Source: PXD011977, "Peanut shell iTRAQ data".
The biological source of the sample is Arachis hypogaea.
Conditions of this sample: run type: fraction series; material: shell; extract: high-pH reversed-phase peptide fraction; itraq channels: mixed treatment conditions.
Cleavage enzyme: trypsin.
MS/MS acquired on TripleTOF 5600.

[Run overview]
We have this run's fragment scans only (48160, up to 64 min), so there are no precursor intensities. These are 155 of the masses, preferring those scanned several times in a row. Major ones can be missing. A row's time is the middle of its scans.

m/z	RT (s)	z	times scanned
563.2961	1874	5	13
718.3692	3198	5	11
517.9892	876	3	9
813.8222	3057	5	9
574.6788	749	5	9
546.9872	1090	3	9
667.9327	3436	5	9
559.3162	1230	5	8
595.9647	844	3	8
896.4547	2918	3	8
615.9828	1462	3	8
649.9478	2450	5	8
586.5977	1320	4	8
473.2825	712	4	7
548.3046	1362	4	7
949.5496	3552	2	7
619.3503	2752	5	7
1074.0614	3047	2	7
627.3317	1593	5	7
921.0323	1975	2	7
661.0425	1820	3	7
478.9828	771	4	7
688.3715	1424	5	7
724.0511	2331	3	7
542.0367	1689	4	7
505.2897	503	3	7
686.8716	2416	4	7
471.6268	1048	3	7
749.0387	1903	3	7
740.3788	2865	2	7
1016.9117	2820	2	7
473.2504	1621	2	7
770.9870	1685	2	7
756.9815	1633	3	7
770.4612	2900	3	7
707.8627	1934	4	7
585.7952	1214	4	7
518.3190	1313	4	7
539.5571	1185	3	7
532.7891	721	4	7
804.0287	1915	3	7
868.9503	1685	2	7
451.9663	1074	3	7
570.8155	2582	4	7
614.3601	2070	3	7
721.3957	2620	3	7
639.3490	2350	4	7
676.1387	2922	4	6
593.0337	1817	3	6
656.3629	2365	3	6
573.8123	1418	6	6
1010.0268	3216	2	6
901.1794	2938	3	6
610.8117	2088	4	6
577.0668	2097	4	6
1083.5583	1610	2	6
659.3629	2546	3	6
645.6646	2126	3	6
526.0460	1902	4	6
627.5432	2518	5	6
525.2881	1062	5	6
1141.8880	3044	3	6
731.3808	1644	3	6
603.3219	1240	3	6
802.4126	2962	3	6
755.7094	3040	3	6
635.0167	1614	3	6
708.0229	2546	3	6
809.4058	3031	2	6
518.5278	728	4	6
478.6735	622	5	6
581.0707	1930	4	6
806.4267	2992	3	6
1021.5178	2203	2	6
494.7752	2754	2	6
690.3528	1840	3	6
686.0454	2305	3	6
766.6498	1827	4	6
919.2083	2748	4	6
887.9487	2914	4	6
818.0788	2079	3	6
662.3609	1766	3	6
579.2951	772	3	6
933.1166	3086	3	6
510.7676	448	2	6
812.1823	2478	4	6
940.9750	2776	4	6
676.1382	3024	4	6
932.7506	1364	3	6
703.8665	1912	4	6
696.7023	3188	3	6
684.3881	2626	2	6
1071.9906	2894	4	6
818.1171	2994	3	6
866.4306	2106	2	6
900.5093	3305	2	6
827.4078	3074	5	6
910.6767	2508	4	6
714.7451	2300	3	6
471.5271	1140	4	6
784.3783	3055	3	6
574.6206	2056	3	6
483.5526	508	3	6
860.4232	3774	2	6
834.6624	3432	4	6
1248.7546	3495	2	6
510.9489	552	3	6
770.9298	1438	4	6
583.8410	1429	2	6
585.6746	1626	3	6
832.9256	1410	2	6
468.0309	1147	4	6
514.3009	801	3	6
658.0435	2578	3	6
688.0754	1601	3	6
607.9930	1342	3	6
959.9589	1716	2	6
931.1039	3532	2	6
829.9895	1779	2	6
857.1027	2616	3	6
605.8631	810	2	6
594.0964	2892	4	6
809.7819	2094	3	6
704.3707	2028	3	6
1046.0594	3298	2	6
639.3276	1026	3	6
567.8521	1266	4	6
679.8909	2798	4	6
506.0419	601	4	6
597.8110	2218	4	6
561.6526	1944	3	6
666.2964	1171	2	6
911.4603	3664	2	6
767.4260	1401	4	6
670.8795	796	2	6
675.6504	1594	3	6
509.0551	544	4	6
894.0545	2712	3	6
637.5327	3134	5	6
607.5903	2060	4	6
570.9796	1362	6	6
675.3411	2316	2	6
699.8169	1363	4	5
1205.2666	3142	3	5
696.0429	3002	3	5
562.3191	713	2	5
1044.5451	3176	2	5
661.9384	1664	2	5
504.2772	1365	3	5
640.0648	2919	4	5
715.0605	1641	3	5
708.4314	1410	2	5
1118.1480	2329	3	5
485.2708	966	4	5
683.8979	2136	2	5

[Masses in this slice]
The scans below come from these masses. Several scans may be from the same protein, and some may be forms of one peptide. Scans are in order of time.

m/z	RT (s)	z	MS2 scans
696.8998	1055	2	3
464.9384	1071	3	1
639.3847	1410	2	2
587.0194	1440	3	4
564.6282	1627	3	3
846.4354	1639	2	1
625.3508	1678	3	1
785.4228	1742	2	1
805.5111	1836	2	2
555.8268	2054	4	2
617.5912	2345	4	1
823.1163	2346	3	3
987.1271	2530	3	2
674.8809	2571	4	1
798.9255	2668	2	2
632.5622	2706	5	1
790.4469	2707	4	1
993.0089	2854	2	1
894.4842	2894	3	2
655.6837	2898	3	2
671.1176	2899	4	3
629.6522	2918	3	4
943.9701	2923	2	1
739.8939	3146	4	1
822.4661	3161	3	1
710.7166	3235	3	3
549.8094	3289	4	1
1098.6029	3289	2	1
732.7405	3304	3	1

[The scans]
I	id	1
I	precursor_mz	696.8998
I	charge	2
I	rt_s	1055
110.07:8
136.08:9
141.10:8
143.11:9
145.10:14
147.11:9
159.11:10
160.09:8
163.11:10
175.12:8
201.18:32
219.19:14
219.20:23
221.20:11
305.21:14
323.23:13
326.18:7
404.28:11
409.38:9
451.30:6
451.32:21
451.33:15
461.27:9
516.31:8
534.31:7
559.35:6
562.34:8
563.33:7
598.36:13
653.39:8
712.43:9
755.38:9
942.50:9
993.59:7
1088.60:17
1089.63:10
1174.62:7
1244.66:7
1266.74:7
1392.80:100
Peptide call: [iTRAQ8plex]-GTAFGGFK[iTRAQ8plex]
Match confidence: 90%
Source protein: S-(hydroxymethyl)glutathione dehydrogenase (Ahy_B02g058895, A0A445AFM7)
Fragment annotation: 451.32 (y1); 712.43 (y4); 534.31 (b3); 942.50 (b7); 516.31 (b3-H2O); 1392.80 (prec); 305.21 (intact tag)

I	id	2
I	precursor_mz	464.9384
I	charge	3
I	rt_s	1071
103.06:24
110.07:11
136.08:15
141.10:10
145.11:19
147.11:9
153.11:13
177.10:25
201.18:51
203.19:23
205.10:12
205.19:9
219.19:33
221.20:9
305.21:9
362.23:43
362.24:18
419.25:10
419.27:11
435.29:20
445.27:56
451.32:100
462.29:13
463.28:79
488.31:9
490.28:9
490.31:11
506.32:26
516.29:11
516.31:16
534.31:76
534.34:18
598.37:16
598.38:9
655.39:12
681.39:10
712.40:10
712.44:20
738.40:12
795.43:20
The same neutral mass as scan 1, at another charge and at about the same time. Shared peaks include that scan's b3, y1 and y4.
Peptide call: [iTRAQ8plex]-GTAFGGFK[iTRAQ8plex]
Match confidence: 99%
Source protein: S-(hydroxymethyl)glutathione dehydrogenase (Ahy_B02g058895, A0A445AFM7)
Fragment annotation: 451.32 (y1); 598.38 (y2); 655.39 (y3); 712.44 (y4); 516.29 (y7²⁺); 362.23 (b1); 463.28 (b2); 534.31 (b3); 681.39 (b4); 738.40 (b5); 795.43 (b6); 445.27 (b2-H2O); 516.31 (b3-H2O); 435.29 (a2); 506.32 (a3); 177.10 (internal FG-CO); 205.10 (internal FG)

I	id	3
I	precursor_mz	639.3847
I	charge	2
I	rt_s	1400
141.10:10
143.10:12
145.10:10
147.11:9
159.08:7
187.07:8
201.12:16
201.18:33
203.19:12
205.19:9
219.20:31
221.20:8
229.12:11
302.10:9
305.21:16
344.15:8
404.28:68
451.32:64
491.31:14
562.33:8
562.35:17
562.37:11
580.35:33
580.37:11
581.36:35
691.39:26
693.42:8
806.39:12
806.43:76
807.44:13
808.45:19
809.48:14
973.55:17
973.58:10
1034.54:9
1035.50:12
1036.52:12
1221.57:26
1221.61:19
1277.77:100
Peptide call: [iTRAQ8plex]-GIEVISLSR
Match confidence: 60%
Source protein: NAD-dependent epimerase/dehydratase domain-containing protein (Ahy_Scaffold1g107400, A0A444WVP5), if the peptide is right
Fragment annotation: 1277.77 (prec); 305.21 (intact tag)

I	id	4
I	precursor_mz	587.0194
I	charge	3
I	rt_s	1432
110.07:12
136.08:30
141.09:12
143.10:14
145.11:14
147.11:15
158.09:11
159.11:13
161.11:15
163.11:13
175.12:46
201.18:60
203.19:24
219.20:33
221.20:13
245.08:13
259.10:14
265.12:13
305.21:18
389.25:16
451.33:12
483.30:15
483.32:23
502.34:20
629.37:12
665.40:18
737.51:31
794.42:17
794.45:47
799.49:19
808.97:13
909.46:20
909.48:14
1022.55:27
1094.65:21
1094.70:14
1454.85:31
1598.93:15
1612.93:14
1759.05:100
Peptide call: [iTRAQ8plex]-K[iTRAQ8plex]LDEYLLTR
Match confidence: 99%
Source protein: OCEL domain-containing protein (Ahy_A09g046317, A0A445BPG3)
Fragment annotation: 175.12 (y1); 389.25 (y3); 502.34 (y4); 665.40 (y5); 794.45 (y6); 909.46 (y7); 1022.55 (y8); 737.51 (b1); 483.32 (b3²⁺); 1094.65 (b4); 629.37 (b5²⁺); 158.09 (y1-NH3); 1759.05 (prec)

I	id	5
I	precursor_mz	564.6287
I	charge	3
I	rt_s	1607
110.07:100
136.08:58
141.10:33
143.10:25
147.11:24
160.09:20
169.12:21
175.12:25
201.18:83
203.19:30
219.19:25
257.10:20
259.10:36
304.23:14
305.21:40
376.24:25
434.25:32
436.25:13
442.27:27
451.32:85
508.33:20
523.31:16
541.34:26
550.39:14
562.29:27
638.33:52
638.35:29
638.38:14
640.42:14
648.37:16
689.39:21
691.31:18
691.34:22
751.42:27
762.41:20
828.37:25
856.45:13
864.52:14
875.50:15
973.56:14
Peptide call: [iTRAQ8plex]-AFDLLHEGGC[Carbamidomethyl]LR
Match confidence: 90%
Source protein: S-(hydroxymethyl)glutathione dehydrogenase (Ahy_B02g058895, A0A445AFM7)
Fragment annotation: 175.12 (y1); 691.31 (y6); 828.37 (y7); 376.24 (b1); 523.31 (b2); 638.35 (b3); 751.42 (b4); 864.52 (b5)

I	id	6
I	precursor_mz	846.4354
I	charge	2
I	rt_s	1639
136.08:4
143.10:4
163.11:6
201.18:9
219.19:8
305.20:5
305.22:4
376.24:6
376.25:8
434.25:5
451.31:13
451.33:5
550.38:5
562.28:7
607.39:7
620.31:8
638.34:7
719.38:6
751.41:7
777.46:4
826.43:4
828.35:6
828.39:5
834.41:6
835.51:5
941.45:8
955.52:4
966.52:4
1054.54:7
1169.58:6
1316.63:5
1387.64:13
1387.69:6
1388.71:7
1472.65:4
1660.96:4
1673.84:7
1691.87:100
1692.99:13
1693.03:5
Same neutral mass as scan 5, in a different charge state. Shared peaks include scan 5's b1, b3 and y7.
Peptide call: [iTRAQ8plex]-AFDLLHEGGC[Carbamidomethyl]LR
Match confidence: 99%
Source protein: S-(hydroxymethyl)glutathione dehydrogenase (Ahy_B02g058895, A0A445AFM7)
Fragment annotation: 562.28 (y5); 828.39 (y7); 941.45 (y8); 1054.54 (y9); 1169.58 (y10); 1316.63 (y11); 376.25 (b1); 638.34 (b3)

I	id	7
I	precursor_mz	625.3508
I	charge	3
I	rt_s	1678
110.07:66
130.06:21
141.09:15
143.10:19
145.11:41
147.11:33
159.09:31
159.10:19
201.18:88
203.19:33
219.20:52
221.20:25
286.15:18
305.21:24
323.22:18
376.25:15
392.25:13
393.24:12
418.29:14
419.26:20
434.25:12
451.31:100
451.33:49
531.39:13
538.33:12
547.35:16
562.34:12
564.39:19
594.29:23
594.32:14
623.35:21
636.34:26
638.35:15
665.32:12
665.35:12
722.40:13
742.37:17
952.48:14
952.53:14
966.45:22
Peptide call: [iTRAQ8plex]-NFGVTEFINPK[iTRAQ8plex]
Match confidence: 90%
Source protein: S-(hydroxymethyl)glutathione dehydrogenase (Ahy_B02g058895, A0A445AFM7)
Fragment annotation: 451.31 (y1); 419.26 (b1); 623.35 (b3); 722.40 (b4); 538.33 (a2)

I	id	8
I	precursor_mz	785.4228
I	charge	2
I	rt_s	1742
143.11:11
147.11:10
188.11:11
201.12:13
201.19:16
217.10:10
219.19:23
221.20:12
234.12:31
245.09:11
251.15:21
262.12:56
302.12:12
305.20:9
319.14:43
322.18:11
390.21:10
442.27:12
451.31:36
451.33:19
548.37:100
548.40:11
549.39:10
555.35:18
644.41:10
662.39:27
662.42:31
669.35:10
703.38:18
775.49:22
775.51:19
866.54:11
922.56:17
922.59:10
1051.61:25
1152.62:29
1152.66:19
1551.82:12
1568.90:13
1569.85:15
Peptide call: NFGVTEFINPK[iTRAQ8plex]
Match confidence: 99%
Source protein: S-(hydroxymethyl)glutathione dehydrogenase (Ahy_B02g058895, A0A445AFM7)
Fragment annotation: 451.31 (y1); 548.37 (y2); 662.42 (y3); 775.49 (y4); 922.56 (y5); 1051.61 (y6); 1152.66 (y7); 262.12 (b2); 319.14 (b3); 245.09 (b2-NH3); 302.12 (b3-NH3); 234.12 (a2); 1569.85 (prec); 201.12 (internal VT)

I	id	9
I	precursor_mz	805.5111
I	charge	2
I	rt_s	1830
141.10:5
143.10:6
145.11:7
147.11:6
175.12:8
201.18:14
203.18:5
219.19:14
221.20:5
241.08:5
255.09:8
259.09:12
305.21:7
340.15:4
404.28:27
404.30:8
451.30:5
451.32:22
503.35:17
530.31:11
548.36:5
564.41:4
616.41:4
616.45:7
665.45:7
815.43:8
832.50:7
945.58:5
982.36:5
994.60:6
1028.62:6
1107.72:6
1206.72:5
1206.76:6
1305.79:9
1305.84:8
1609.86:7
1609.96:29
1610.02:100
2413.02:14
Peptide call: [iTRAQ8plex]-VVLSEITIK[iTRAQ8plex]
Match confidence: 99%
Source protein: Lipid-binding serum glycoprotein C-terminal domain-containing protein (Ahy_A07g031239, A0A445C392)
Fragment annotation: 451.32 (y1); 564.41 (y2); 665.45 (y3); 994.60 (y6); 1206.76 (y8); 404.28 (b1); 503.35 (b2); 616.45 (b3); 832.50 (b5); 945.58 (b6); 1028.62 (b7-H2O); 1610.02 (prec)

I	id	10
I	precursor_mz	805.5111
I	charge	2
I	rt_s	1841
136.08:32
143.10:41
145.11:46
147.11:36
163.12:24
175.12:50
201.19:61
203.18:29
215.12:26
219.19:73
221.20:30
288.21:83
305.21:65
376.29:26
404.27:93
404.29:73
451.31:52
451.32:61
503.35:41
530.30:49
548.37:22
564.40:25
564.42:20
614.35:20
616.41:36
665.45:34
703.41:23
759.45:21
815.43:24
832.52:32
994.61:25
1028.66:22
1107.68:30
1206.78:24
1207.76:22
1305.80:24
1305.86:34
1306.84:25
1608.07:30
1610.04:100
Same precursor as scan 9 and at about the same time. Shared peaks include scan 9's b2, b5, y1, y2, y3, y6 and y8.
Peptide call: [iTRAQ8plex]-VVLSEITIK[iTRAQ8plex]
Match confidence: 99%
Source protein: Lipid-binding serum glycoprotein C-terminal domain-containing protein (Ahy_A07g031239, A0A445C392)
Fragment annotation: 451.32 (y1); 564.40 (y2); 665.45 (y3); 994.61 (y6); 1107.68 (y7); 1206.78 (y8); 503.35 (b2); 832.52 (b5); 376.29 (a1)

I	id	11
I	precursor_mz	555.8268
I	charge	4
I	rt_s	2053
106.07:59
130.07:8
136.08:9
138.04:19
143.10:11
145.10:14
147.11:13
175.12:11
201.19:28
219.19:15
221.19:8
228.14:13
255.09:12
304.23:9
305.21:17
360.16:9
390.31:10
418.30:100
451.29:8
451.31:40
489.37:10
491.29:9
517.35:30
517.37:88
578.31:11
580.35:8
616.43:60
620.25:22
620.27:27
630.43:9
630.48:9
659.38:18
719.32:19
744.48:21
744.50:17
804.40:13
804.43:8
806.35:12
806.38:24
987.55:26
Peptide call: [iTRAQ8plex]-VIVIGAGPSGLTAARHLQR
Match confidence: 35%
Source protein: SWIRM domain-containing protein (Ahy_B06g079853, A0A444YGB2), if the peptide is right
Fragment annotation: 175.12 (y1); 517.37 (b2); 616.43 (b3); 489.37 (a2); 305.21 (intact tag)

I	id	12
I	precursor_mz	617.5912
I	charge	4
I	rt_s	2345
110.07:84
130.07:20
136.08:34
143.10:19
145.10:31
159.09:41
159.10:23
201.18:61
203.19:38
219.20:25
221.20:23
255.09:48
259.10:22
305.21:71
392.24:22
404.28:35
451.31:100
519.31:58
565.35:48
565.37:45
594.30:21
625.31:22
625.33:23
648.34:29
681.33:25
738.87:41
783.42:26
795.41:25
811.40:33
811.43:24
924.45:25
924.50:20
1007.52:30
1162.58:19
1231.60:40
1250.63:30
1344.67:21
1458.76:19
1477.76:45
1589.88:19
Peptide call: [iTRAQ8plex]-VDEYITHSLNLAEINK[iTRAQ8plex]
Match confidence: 98%
Source protein: a variant or close relative of S-(hydroxymethyl)glutathione dehydrogenase (Ahy_B02g058895, A0A445AFM7)
Fragment annotation: 451.31 (y1); 565.37 (y2); 404.28 (b1); 519.31 (b2); 648.34 (b3); 811.40 (b4); 924.50 (b5); 1162.58 (b7); 625.33 (b8²⁺); 738.87 (b10²⁺); 795.41 (b11²⁺); 1007.52 (b6-H2O); 1231.60 (b8-H2O); 1458.76 (b10-H2O); 783.42 (a4); 110.07 (H immonium); 136.08 (Y immonium); 305.21 (intact tag)

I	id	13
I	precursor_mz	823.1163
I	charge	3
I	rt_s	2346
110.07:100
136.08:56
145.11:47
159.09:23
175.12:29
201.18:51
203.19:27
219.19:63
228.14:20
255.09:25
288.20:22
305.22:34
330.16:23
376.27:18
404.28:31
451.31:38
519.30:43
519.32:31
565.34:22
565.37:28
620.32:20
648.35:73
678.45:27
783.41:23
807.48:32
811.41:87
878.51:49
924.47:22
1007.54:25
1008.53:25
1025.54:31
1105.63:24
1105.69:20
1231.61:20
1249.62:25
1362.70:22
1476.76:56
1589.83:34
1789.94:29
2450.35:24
Same neutral mass as scan 12, at another charge and at about the same time. Recurring here: scan 12's b1, b2, b3, b4, y1 and y2.
Peptide call: [iTRAQ8plex]-VDEYITHSLNLAEINK[iTRAQ8plex]
Match confidence: 99%
Source protein: a variant or close relative of S-(hydroxymethyl)glutathione dehydrogenase (Ahy_B02g058895, A0A445AFM7)
Fragment annotation: 451.31 (y1); 565.37 (y2); 678.45 (y3); 807.48 (y4); 878.51 (y5); 1105.63 (y7); 404.28 (b1); 519.30 (b2); 648.35 (b3); 811.41 (b4); 1025.54 (b6); 1249.62 (b8); 1362.70 (b9); 1476.76 (b10); 1589.83 (b11); 1789.94 (b13); 1007.54 (b6-H2O); 1231.61 (b8-H2O); 110.07 (H immonium); 136.08 (Y immonium)

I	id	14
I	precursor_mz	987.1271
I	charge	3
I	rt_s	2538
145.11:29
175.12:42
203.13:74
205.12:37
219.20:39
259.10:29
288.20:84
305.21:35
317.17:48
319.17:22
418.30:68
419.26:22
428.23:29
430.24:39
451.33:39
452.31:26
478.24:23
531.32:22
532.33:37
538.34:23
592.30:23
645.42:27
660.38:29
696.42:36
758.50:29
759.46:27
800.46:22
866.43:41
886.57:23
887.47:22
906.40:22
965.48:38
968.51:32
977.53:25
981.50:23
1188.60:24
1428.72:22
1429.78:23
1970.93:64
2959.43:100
Peptide call: unknown

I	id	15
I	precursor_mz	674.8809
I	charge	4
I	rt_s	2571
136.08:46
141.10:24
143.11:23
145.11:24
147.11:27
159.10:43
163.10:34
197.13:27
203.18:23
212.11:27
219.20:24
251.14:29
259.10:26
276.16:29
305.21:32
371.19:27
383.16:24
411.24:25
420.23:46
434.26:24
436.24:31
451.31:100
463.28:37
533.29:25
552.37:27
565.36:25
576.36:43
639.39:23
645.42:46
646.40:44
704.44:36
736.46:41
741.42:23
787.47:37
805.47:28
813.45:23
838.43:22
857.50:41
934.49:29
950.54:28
Peptide call: [iTRAQ8plex]-SALQTEPVIEQVFLTPSTK[iTRAQ8plex]
Match confidence: 90%
Source protein: glutamate synthase (NADH) (Ahy_A07g034061, A0A445CAS1)
Fragment annotation: 451.31 (y1); 552.37 (y2); 639.39 (y3); 736.46 (y4); 463.28 (b2); 576.36 (b3); 704.44 (b4); 805.47 (b5); 787.47 (b5-H2O); 305.21 (intact tag)

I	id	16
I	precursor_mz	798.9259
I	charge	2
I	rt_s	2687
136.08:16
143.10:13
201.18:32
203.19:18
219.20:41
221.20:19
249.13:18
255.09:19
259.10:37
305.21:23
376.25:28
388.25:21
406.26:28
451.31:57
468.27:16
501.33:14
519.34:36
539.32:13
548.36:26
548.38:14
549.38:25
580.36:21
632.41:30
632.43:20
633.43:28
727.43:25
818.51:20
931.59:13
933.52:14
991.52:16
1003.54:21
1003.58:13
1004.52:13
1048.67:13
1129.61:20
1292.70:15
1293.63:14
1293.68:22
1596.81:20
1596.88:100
Peptide call: [iTRAQ8plex]-YAAWVVEVAER
Match confidence: 55%
Alternative assignments: [iTRAQ8plex]-YASEVYEK[iTRAQ8plex] (10%)
Different peptides fit this precursor.
Source protein: Selenoprotein O (Ahy_B09g099457, A0A444XUR1), if the peptide is right
Fragment annotation, taking the likeliest candidate: 1129.61 (y10); 468.27 (b1); 539.32 (b2)

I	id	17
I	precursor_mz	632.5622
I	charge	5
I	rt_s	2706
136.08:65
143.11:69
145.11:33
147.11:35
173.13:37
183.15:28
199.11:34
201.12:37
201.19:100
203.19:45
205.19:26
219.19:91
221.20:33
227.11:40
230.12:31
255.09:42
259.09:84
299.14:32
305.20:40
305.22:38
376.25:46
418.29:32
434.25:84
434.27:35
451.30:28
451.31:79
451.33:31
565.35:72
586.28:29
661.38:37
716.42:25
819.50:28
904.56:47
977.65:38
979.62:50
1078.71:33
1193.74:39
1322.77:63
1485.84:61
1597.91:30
Peptide call: [iTRAQ8plex]-EIK[iTRAQ8plex]VDEYITQSLNLPEINK[iTRAQ8plex]
Match confidence: 90%
Source protein: S-(hydroxymethyl)glutathione dehydrogenase (Ahy_B02g058895, A0A445AFM7)
Fragment annotation: 451.31 (y1); 565.35 (y2); 434.25 (b1); 979.62 (b3); 1078.71 (b4); 1193.74 (b5); 1322.77 (b6); 1485.84 (b7); 136.08 (Y immonium)

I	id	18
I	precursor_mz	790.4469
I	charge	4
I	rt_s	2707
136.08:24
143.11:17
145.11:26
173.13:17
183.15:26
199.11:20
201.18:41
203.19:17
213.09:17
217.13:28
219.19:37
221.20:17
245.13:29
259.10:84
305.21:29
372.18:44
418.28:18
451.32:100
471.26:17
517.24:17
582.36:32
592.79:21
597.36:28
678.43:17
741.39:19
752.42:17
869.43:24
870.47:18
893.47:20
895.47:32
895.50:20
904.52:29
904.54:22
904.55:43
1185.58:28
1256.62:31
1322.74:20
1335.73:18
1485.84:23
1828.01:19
Peptide call: [iTRAQ8plex]-EIK[iTRAQ8plex]VDEYITQSLNLPEINK[iTRAQ8plex]
Match confidence: 90%
Source protein: S-(hydroxymethyl)glutathione dehydrogenase (Ahy_B02g058895, A0A445AFM7)
Fragment annotation: 451.32 (y1); 678.43 (y3); 904.54 (y5); 597.36 (b5²⁺); 1485.84 (b7); 1828.01 (b10); 136.08 (Y immonium); 305.21 (intact tag)

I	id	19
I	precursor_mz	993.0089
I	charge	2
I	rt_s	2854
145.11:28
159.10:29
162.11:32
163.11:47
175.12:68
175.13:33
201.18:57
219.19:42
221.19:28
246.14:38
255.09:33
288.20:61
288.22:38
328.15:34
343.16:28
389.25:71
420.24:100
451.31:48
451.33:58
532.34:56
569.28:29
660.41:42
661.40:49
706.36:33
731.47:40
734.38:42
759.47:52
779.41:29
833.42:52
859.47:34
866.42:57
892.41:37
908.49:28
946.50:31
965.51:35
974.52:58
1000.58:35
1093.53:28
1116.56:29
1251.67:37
Peptide call: [iTRAQ8plex]-DANEVLMYLGADTLR
Match confidence: 99%
Source protein: SF4 helicase domain-containing protein (Ahy_B04g069000, A0A444ZBK6)
Fragment annotation: 175.12 (y1); 288.20 (y2); 389.25 (y3); 908.49 (y8); 1251.67 (y11); 420.24 (b1); 833.42 (b5); 946.50 (b6); 343.16 (internal NEV)

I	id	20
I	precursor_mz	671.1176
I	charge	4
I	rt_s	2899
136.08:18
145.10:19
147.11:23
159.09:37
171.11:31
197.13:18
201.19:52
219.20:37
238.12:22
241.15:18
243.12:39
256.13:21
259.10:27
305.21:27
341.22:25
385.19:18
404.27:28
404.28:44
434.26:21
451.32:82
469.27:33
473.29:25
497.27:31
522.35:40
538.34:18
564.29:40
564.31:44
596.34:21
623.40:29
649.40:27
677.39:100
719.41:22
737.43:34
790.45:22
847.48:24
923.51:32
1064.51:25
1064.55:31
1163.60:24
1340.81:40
Peptide call: [iTRAQ8plex]-VC[Carbamidomethyl]LLGC[Carbamidomethyl]GVPTGLGAVWNTAK[iTRAQ8plex]
Match confidence: 99%
Source protein: S-(hydroxymethyl)glutathione dehydrogenase (Ahy_B02g058895, A0A445AFM7)
Fragment annotation: 451.32 (y1); 522.35 (y2); 623.40 (y3); 737.43 (y4); 923.51 (y5); 404.28 (b1); 564.31 (b2); 677.39 (b3); 1064.55 (b7); 1163.60 (b8); 649.40 (a3); 171.11 (internal LG); 256.13 (internal PTG); 497.27 (internal PTGLGA); 159.09 (W immonium); 305.21 (intact tag)

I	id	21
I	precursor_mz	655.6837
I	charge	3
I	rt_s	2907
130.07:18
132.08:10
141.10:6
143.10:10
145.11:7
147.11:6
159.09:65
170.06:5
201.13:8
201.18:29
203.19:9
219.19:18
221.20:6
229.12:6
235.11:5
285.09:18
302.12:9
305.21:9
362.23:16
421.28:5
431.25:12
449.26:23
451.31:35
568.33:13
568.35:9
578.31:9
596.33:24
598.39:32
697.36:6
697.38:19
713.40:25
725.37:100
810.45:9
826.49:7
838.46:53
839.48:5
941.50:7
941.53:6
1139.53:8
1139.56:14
Peptide call: [iTRAQ8plex]-GSFELWDLDFK[iTRAQ8plex]
Match confidence: 99%
Source protein: Carbonic anhydrase (Ahy_B03g062761, A0A444ZV68)
Fragment annotation: 451.31 (y1); 598.39 (y2); 713.40 (y3); 826.49 (y4); 941.53 (y5); 362.23 (b1); 449.26 (b2); 596.33 (b3); 725.37 (b4); 838.46 (b5); 1139.56 (b7); 431.25 (b2-H2O); 578.31 (b3-H2O); 421.28 (a2); 568.33 (a3); 697.38 (a4); 159.09 (W immonium); 305.21 (intact tag)

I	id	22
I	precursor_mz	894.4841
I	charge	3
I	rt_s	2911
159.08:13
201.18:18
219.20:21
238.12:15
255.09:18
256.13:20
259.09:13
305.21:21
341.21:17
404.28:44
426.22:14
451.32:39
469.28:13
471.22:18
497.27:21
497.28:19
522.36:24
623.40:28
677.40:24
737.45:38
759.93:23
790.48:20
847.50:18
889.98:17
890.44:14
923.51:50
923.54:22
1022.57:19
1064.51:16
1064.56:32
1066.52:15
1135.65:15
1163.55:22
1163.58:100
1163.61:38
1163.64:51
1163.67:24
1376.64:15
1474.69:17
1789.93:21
The same neutral mass as scan 20, at another charge and at about the same time. Recurring here: that scan's b1, b3, b7, b8, y1, y2 and y3.
Peptide call: [iTRAQ8plex]-VC[Carbamidomethyl]LLGC[Carbamidomethyl]GVPTGLGAVWNTAK[iTRAQ8plex]
Match confidence: 99%
Source protein: S-(hydroxymethyl)glutathione dehydrogenase (Ahy_B02g058895, A0A445AFM7)
Fragment annotation: 451.32 (y1); 522.36 (y2); 623.40 (y3); 737.45 (y4); 923.54 (y5); 759.93 (y12²⁺); 404.28 (b1); 677.40 (b3); 790.48 (b4); 847.50 (b5); 1064.56 (b7); 1163.61 (b8); 305.21 (intact tag)

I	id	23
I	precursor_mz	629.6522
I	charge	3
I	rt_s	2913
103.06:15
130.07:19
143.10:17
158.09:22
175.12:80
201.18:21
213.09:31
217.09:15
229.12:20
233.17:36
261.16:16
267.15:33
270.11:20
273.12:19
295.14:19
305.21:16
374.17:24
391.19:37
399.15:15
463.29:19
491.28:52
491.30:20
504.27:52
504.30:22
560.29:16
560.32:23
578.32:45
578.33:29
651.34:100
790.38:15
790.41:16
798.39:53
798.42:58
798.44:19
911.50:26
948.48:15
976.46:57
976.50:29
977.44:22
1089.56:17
Peptide call: [iTRAQ8plex]-WSPDGELFFITDR
Match confidence: 99%
Source protein: Peptidase S9 prolyl oligopeptidase catalytic domain-containing protein (Ahy_B01g052354, A0A445APC2)
Fragment annotation: 175.12 (y1); 391.19 (y3); 504.27 (y4); 651.34 (y5); 798.42 (y6); 911.50 (y7); 491.28 (b1); 578.32 (b2); 790.41 (b4); 976.46 (b6); 1089.56 (b7); 158.09 (y1-NH3); 273.12 (y2-NH3); 374.17 (y3-NH3); 560.32 (b2-H2O); 463.29 (a1); 270.11 (internal PDG); 295.14 (internal FF); 399.15 (internal PDGE)

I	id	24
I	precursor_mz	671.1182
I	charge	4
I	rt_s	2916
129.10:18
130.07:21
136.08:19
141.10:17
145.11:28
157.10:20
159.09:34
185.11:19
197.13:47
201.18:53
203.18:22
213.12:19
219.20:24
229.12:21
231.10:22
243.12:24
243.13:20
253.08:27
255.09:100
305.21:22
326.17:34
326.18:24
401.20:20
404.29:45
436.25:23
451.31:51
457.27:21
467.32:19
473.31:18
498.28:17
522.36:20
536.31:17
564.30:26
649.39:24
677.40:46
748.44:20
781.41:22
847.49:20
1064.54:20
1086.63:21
Same precursor as scan 20 and at about the same time. Recurring here: scan 20's b1, b2, b3, b7, y1 and y2.
Peptide call: [iTRAQ8plex]-VC[Carbamidomethyl]LLGC[Carbamidomethyl]GVPTGLGAVWNTAK[iTRAQ8plex]
Match confidence: 90%
Source protein: S-(hydroxymethyl)glutathione dehydrogenase (Ahy_B02g058895, A0A445AFM7)
Fragment annotation: 451.31 (y1); 522.36 (y2); 404.29 (b1); 564.30 (b2); 677.40 (b3); 847.49 (b5); 1064.54 (b7); 536.31 (a2); 649.39 (a3); 159.09 (W immonium)

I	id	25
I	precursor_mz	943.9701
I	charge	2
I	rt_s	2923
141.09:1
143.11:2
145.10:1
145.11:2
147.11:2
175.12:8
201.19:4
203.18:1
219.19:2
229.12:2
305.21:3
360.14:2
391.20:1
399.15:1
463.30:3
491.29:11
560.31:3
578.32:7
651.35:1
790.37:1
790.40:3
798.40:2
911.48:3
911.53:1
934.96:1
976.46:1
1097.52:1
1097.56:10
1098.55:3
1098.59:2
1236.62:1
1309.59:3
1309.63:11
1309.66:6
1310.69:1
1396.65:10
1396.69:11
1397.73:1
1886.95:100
Same neutral mass as scan 23, at another charge and at about the same time. Shared peaks include that scan's b2, b4, b6, y1, y3, y5, y6 and y7.
Peptide call: [iTRAQ8plex]-WSPDGELFFITDR
Match confidence: 99%
Source protein: Peptidase S9 prolyl oligopeptidase catalytic domain-containing protein (Ahy_B01g052354, A0A445APC2)
Fragment annotation: 175.12 (y1); 391.20 (y3); 651.35 (y5); 798.40 (y6); 911.48 (y7); 1097.56 (y9); 1309.63 (y11); 1396.69 (y12); 491.29 (b1); 578.32 (b2); 790.40 (b4); 976.46 (b6); 1236.62 (b8); 560.31 (b2-H2O); 463.30 (a1); 934.96 (prec-H2O²⁺); 1886.95 (prec); 399.15 (internal PDGE); 305.21 (intact tag)

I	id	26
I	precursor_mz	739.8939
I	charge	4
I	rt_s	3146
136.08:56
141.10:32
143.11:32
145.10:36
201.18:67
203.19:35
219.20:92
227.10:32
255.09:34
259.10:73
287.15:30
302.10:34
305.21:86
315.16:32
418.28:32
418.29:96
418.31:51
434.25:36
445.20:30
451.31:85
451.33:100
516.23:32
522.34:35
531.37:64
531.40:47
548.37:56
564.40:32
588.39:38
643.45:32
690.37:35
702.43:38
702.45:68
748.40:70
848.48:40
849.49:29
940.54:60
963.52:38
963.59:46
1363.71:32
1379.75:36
Peptide call: [iTRAQ8plex]-LIGNFNVADDITPIK[iTRAQ8plex]IDNFDN
Match confidence: 90%
Source protein: Peptidase S9 prolyl oligopeptidase catalytic domain-containing protein (Ahy_B01g052354, A0A445APC2)
Fragment annotation: 1379.75 (y9); 690.37 (y9²⁺); 418.29 (b1); 531.37 (b2); 588.39 (b3); 702.45 (b4); 849.49 (b5); 1363.71 (b10)

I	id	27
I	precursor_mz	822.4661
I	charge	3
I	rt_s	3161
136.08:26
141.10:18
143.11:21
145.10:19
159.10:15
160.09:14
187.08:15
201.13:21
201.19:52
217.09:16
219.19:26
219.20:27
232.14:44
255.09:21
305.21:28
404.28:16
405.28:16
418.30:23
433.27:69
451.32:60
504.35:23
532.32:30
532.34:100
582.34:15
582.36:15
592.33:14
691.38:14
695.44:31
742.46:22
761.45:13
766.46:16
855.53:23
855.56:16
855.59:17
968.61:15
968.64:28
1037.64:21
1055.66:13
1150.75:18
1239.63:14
Peptide call: [iTRAQ8plex]-QVPLLLSIGEEDTALMK[iTRAQ8plex]
Match confidence: 99%
Source protein: Protein VACUOLELESS1 (Ahy_B10g101447, A0A444WZQ0)
Fragment annotation: 451.32 (y1); 582.36 (y2); 695.44 (y3); 433.27 (b1); 532.34 (b2); 855.56 (b5); 968.64 (b6); 1055.66 (b7); 1150.75 (b8-H2O); 405.28 (a1); 504.35 (a2); 305.21 (intact tag)

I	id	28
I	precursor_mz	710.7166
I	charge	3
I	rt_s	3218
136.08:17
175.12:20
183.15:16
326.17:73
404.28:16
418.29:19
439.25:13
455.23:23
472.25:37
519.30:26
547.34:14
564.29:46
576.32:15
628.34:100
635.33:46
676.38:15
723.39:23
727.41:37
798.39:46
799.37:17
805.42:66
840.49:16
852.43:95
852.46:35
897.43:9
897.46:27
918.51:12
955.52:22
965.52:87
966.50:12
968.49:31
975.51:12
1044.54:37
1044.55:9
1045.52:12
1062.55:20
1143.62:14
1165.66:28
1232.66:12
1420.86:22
Peptide call: [iTRAQ8plex]-VDGFEIPLDLVGVPAER
Match confidence: 99%
Source protein: NAD-dependent epimerase/dehydratase domain-containing protein (Ahy_Scaffold1g107400, A0A444WVP5)
Fragment annotation: 175.12 (y1); 472.25 (y4); 628.34 (y6); 727.41 (y7); 840.49 (y8); 955.52 (y9); 1165.66 (y11); 404.28 (b1); 519.30 (b2); 576.32 (b3); 723.39 (b4); 852.43 (b5); 965.52 (b6); 455.23 (y4-NH3); 1044.55 (b7-H2O); 326.17 (internal PLD); 439.25 (internal IPLD)
Probably co-isolated: [iTRAQ8plex]-IEEELGSVAVYAGANFR, 3+, precursor 710.37. Ions: 547.34 (b2); 564.29 (y5); 635.33 (y6); 676.38 (b3); 798.39 (y7); 805.42 (b4); 918.51 (b5); 968.49 (y9); 1232.66 (b9)

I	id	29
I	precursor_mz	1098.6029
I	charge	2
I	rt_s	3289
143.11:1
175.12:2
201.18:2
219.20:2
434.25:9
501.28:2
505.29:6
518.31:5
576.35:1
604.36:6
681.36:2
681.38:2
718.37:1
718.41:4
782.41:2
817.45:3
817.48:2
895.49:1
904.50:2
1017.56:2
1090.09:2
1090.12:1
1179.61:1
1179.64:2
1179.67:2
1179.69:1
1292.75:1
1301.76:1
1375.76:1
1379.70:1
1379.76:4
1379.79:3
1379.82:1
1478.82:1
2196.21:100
Peptide call: [iTRAQ8plex]-EAVNVSLGNLLTYPFVR
Match confidence: 99%
Source protein: Carbonic anhydrase (Ahy_B03g062761, A0A444ZV68)
Fragment annotation: 175.12 (y1); 518.31 (y4); 681.36 (y5); 782.41 (y6); 895.49 (y7); 1179.64 (y10); 1292.75 (y11); 1379.76 (y12); 1478.82 (y13); 434.25 (b1); 505.29 (b2); 604.36 (b3); 718.41 (b4); 817.48 (b5); 904.50 (b6); 1017.56 (b7); 1301.76 (b10); 501.28 (y4-NH3); 681.38 (y12-H2O²⁺); 576.35 (a3); 1090.12 (prec-NH3²⁺); 2196.21 (prec)

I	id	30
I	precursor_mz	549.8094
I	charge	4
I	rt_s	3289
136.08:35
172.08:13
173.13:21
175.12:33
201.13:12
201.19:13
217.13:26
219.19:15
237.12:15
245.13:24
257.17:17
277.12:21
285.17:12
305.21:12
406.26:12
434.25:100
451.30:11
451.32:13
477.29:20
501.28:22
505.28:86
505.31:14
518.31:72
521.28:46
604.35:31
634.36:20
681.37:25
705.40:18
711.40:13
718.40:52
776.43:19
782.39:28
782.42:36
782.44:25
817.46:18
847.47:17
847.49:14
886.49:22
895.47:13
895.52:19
The same neutral mass as scan 29, in a different charge state and at about the same time. Shared peaks include scan 29's b1, b2, b3, b4, y1, y4, y5 and y6.
Peptide call: [iTRAQ8plex]-EAVNVSLGNLLTYPFVR
Match confidence: 99%
Source protein: Carbonic anhydrase (Ahy_B03g062761, A0A444ZV68)
Fragment annotation: 175.12 (y1); 518.31 (y4); 681.37 (y5); 782.42 (y6); 895.52 (y7); 434.25 (b1); 505.28 (b2); 604.35 (b3); 718.40 (b4); 817.46 (b5); 501.28 (y4-NH3); 886.49 (b6-H2O); 406.26 (a1); 477.29 (a2); 217.13 (internal PF-CO); 245.13 (internal PF); 136.08 (Y immonium); 305.21 (intact tag)

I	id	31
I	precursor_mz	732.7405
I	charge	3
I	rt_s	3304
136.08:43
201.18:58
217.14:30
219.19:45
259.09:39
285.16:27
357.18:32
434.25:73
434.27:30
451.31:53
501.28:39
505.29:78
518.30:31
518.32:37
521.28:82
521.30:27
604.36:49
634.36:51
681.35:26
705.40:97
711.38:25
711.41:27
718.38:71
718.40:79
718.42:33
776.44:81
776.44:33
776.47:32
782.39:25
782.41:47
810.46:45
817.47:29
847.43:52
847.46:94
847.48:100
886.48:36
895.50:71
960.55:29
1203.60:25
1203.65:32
The same neutral mass as scan 29, in a different charge state and at about the same time. The peaks in common include scan 29's b1, b2, b3, b4, b5 and y6.
Peptide call: [iTRAQ8plex]-EAVNVSLGNLLTYPFVR
Match confidence: 90%
Source protein: Carbonic anhydrase (Ahy_B03g062761, A0A444ZV68)
Fragment annotation: 782.41 (y6); 434.25 (b1); 505.29 (b2); 604.36 (b3); 718.40 (b4); 817.47 (b5); 501.28 (y4-NH3)
Probably co-isolated: [iTRAQ8plex]-TDLAAAIGADLAVMEK[iTRAQ8plex], 3+, precursor 733.07. Ions: 451.31 (y1); 705.40 (b4); 776.44 (b5); 810.46 (y4); 960.55 (b7)

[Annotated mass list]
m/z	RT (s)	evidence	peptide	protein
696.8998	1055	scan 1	[iTRAQ8plex]-GTAFGGFK[iTRAQ8plex]	S-(hydroxymethyl)glutathione dehydrogenase (A0A445AFM7)
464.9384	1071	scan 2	[iTRAQ8plex]-GTAFGGFK[iTRAQ8plex]	S-(hydroxymethyl)glutathione dehydrogenase (A0A445AFM7)
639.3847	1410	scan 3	[iTRAQ8plex]-GIEVISLSR (uncertain)	NAD-dependent epimerase/dehydratase domain-containing protein (A0A444WVP5), if the peptide is right
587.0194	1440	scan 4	[iTRAQ8plex]-K[iTRAQ8plex]LDEYLLTR	OCEL domain-containing protein (A0A445BPG3)
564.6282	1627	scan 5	[iTRAQ8plex]-AFDLLHEGGC[Carbamidomethyl]LR	S-(hydroxymethyl)glutathione dehydrogenase (A0A445AFM7)
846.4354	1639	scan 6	[iTRAQ8plex]-AFDLLHEGGC[Carbamidomethyl]LR	S-(hydroxymethyl)glutathione dehydrogenase (A0A445AFM7)
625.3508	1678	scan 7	[iTRAQ8plex]-NFGVTEFINPK[iTRAQ8plex]	S-(hydroxymethyl)glutathione dehydrogenase (A0A445AFM7)
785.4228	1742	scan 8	NFGVTEFINPK[iTRAQ8plex]	S-(hydroxymethyl)glutathione dehydrogenase (A0A445AFM7)
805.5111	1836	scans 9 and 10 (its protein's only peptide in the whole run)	[iTRAQ8plex]-VVLSEITIK[iTRAQ8plex]	Lipid-binding serum glycoprotein C-terminal domain-containing protein (A0A445C392) (rests on one peptide)
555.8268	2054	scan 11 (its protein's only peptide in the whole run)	[iTRAQ8plex]-VIVIGAGPSGLTAARHLQR (only a guess)	SWIRM domain-containing protein (A0A444YGB2), if the peptide is right (rests on one peptide)
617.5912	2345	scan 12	[iTRAQ8plex]-VDEYITHSLNLAEINK[iTRAQ8plex]	a variant or close relative of S-(hydroxymethyl)glutathione dehydrogenase (A0A445AFM7)
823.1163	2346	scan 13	[iTRAQ8plex]-VDEYITHSLNLAEINK[iTRAQ8plex]	a variant or close relative of S-(hydroxymethyl)glutathione dehydrogenase (A0A445AFM7)
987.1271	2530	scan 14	unknown	-
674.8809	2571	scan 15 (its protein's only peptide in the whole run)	[iTRAQ8plex]-SALQTEPVIEQVFLTPSTK[iTRAQ8plex]	glutamate synthase (NADH) (A0A445CAS1) (rests on one peptide)
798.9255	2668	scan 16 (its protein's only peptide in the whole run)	[iTRAQ8plex]-YAAWVVEVAER (uncertain)	Selenoprotein O (A0A444XUR1), if the peptide is right (rests on one peptide)
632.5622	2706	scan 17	[iTRAQ8plex]-EIK[iTRAQ8plex]VDEYITQSLNLPEINK[iTRAQ8plex]	S-(hydroxymethyl)glutathione dehydrogenase (A0A445AFM7)
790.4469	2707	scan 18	[iTRAQ8plex]-EIK[iTRAQ8plex]VDEYITQSLNLPEINK[iTRAQ8plex]	S-(hydroxymethyl)glutathione dehydrogenase (A0A445AFM7)
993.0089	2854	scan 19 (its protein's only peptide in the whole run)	[iTRAQ8plex]-DANEVLMYLGADTLR	SF4 helicase domain-containing protein (A0A444ZBK6) (rests on one peptide)
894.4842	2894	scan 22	[iTRAQ8plex]-VC[Carbamidomethyl]LLGC[Carbamidomethyl]GVPTGLGAVWNTAK[iTRAQ8plex]	S-(hydroxymethyl)glutathione dehydrogenase (A0A445AFM7)
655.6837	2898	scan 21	[iTRAQ8plex]-GSFELWDLDFK[iTRAQ8plex]	Carbonic anhydrase (A0A444ZV68)
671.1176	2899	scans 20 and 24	[iTRAQ8plex]-VC[Carbamidomethyl]LLGC[Carbamidomethyl]GVPTGLGAVWNTAK[iTRAQ8plex]	S-(hydroxymethyl)glutathione dehydrogenase (A0A445AFM7)
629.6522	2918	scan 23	[iTRAQ8plex]-WSPDGELFFITDR	Peptidase S9 prolyl oligopeptidase catalytic domain-containing protein (A0A445APC2)
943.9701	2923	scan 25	[iTRAQ8plex]-WSPDGELFFITDR	Peptidase S9 prolyl oligopeptidase catalytic domain-containing protein (A0A445APC2)
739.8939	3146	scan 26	[iTRAQ8plex]-LIGNFNVADDITPIK[iTRAQ8plex]IDNFDN	Peptidase S9 prolyl oligopeptidase catalytic domain-containing protein (A0A445APC2)
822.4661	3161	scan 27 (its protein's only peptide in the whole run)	[iTRAQ8plex]-QVPLLLSIGEEDTALMK[iTRAQ8plex]	Protein VACUOLELESS1 (A0A444WZQ0) (rests on one peptide)
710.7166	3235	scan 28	[iTRAQ8plex]-VDGFEIPLDLVGVPAER	NAD-dependent epimerase/dehydratase domain-containing protein (A0A444WVP5)
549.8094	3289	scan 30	[iTRAQ8plex]-EAVNVSLGNLLTYPFVR	Carbonic anhydrase (A0A444ZV68)
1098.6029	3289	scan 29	[iTRAQ8plex]-EAVNVSLGNLLTYPFVR	Carbonic anhydrase (A0A444ZV68)
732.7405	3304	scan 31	[iTRAQ8plex]-EAVNVSLGNLLTYPFVR	Carbonic anhydrase (A0A444ZV68)

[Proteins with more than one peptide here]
- Scans 1, 2, 5, 6, 7, 8, 12, 13, 17, 18, 20, 22 and 24: 6 peptides of S-(hydroxymethyl)glutathione dehydrogenase (Ahy_B02g058895, A0A445AFM7) or of its close relatives.
- Scans 21, 29, 30 and 31: 2 peptides of Carbonic anhydrase (Ahy_B03g062761, A0A444ZV68). These scans cover residues 226-242 and 262-272 of its 280 residues.
- Scans 23, 25 and 26: 2 peptides of Peptidase S9 prolyl oligopeptidase catalytic domain-containing protein (Ahy_B01g052354, A0A445APC2). These scans cover residues 316-328 and 750-770 of its 770 residues.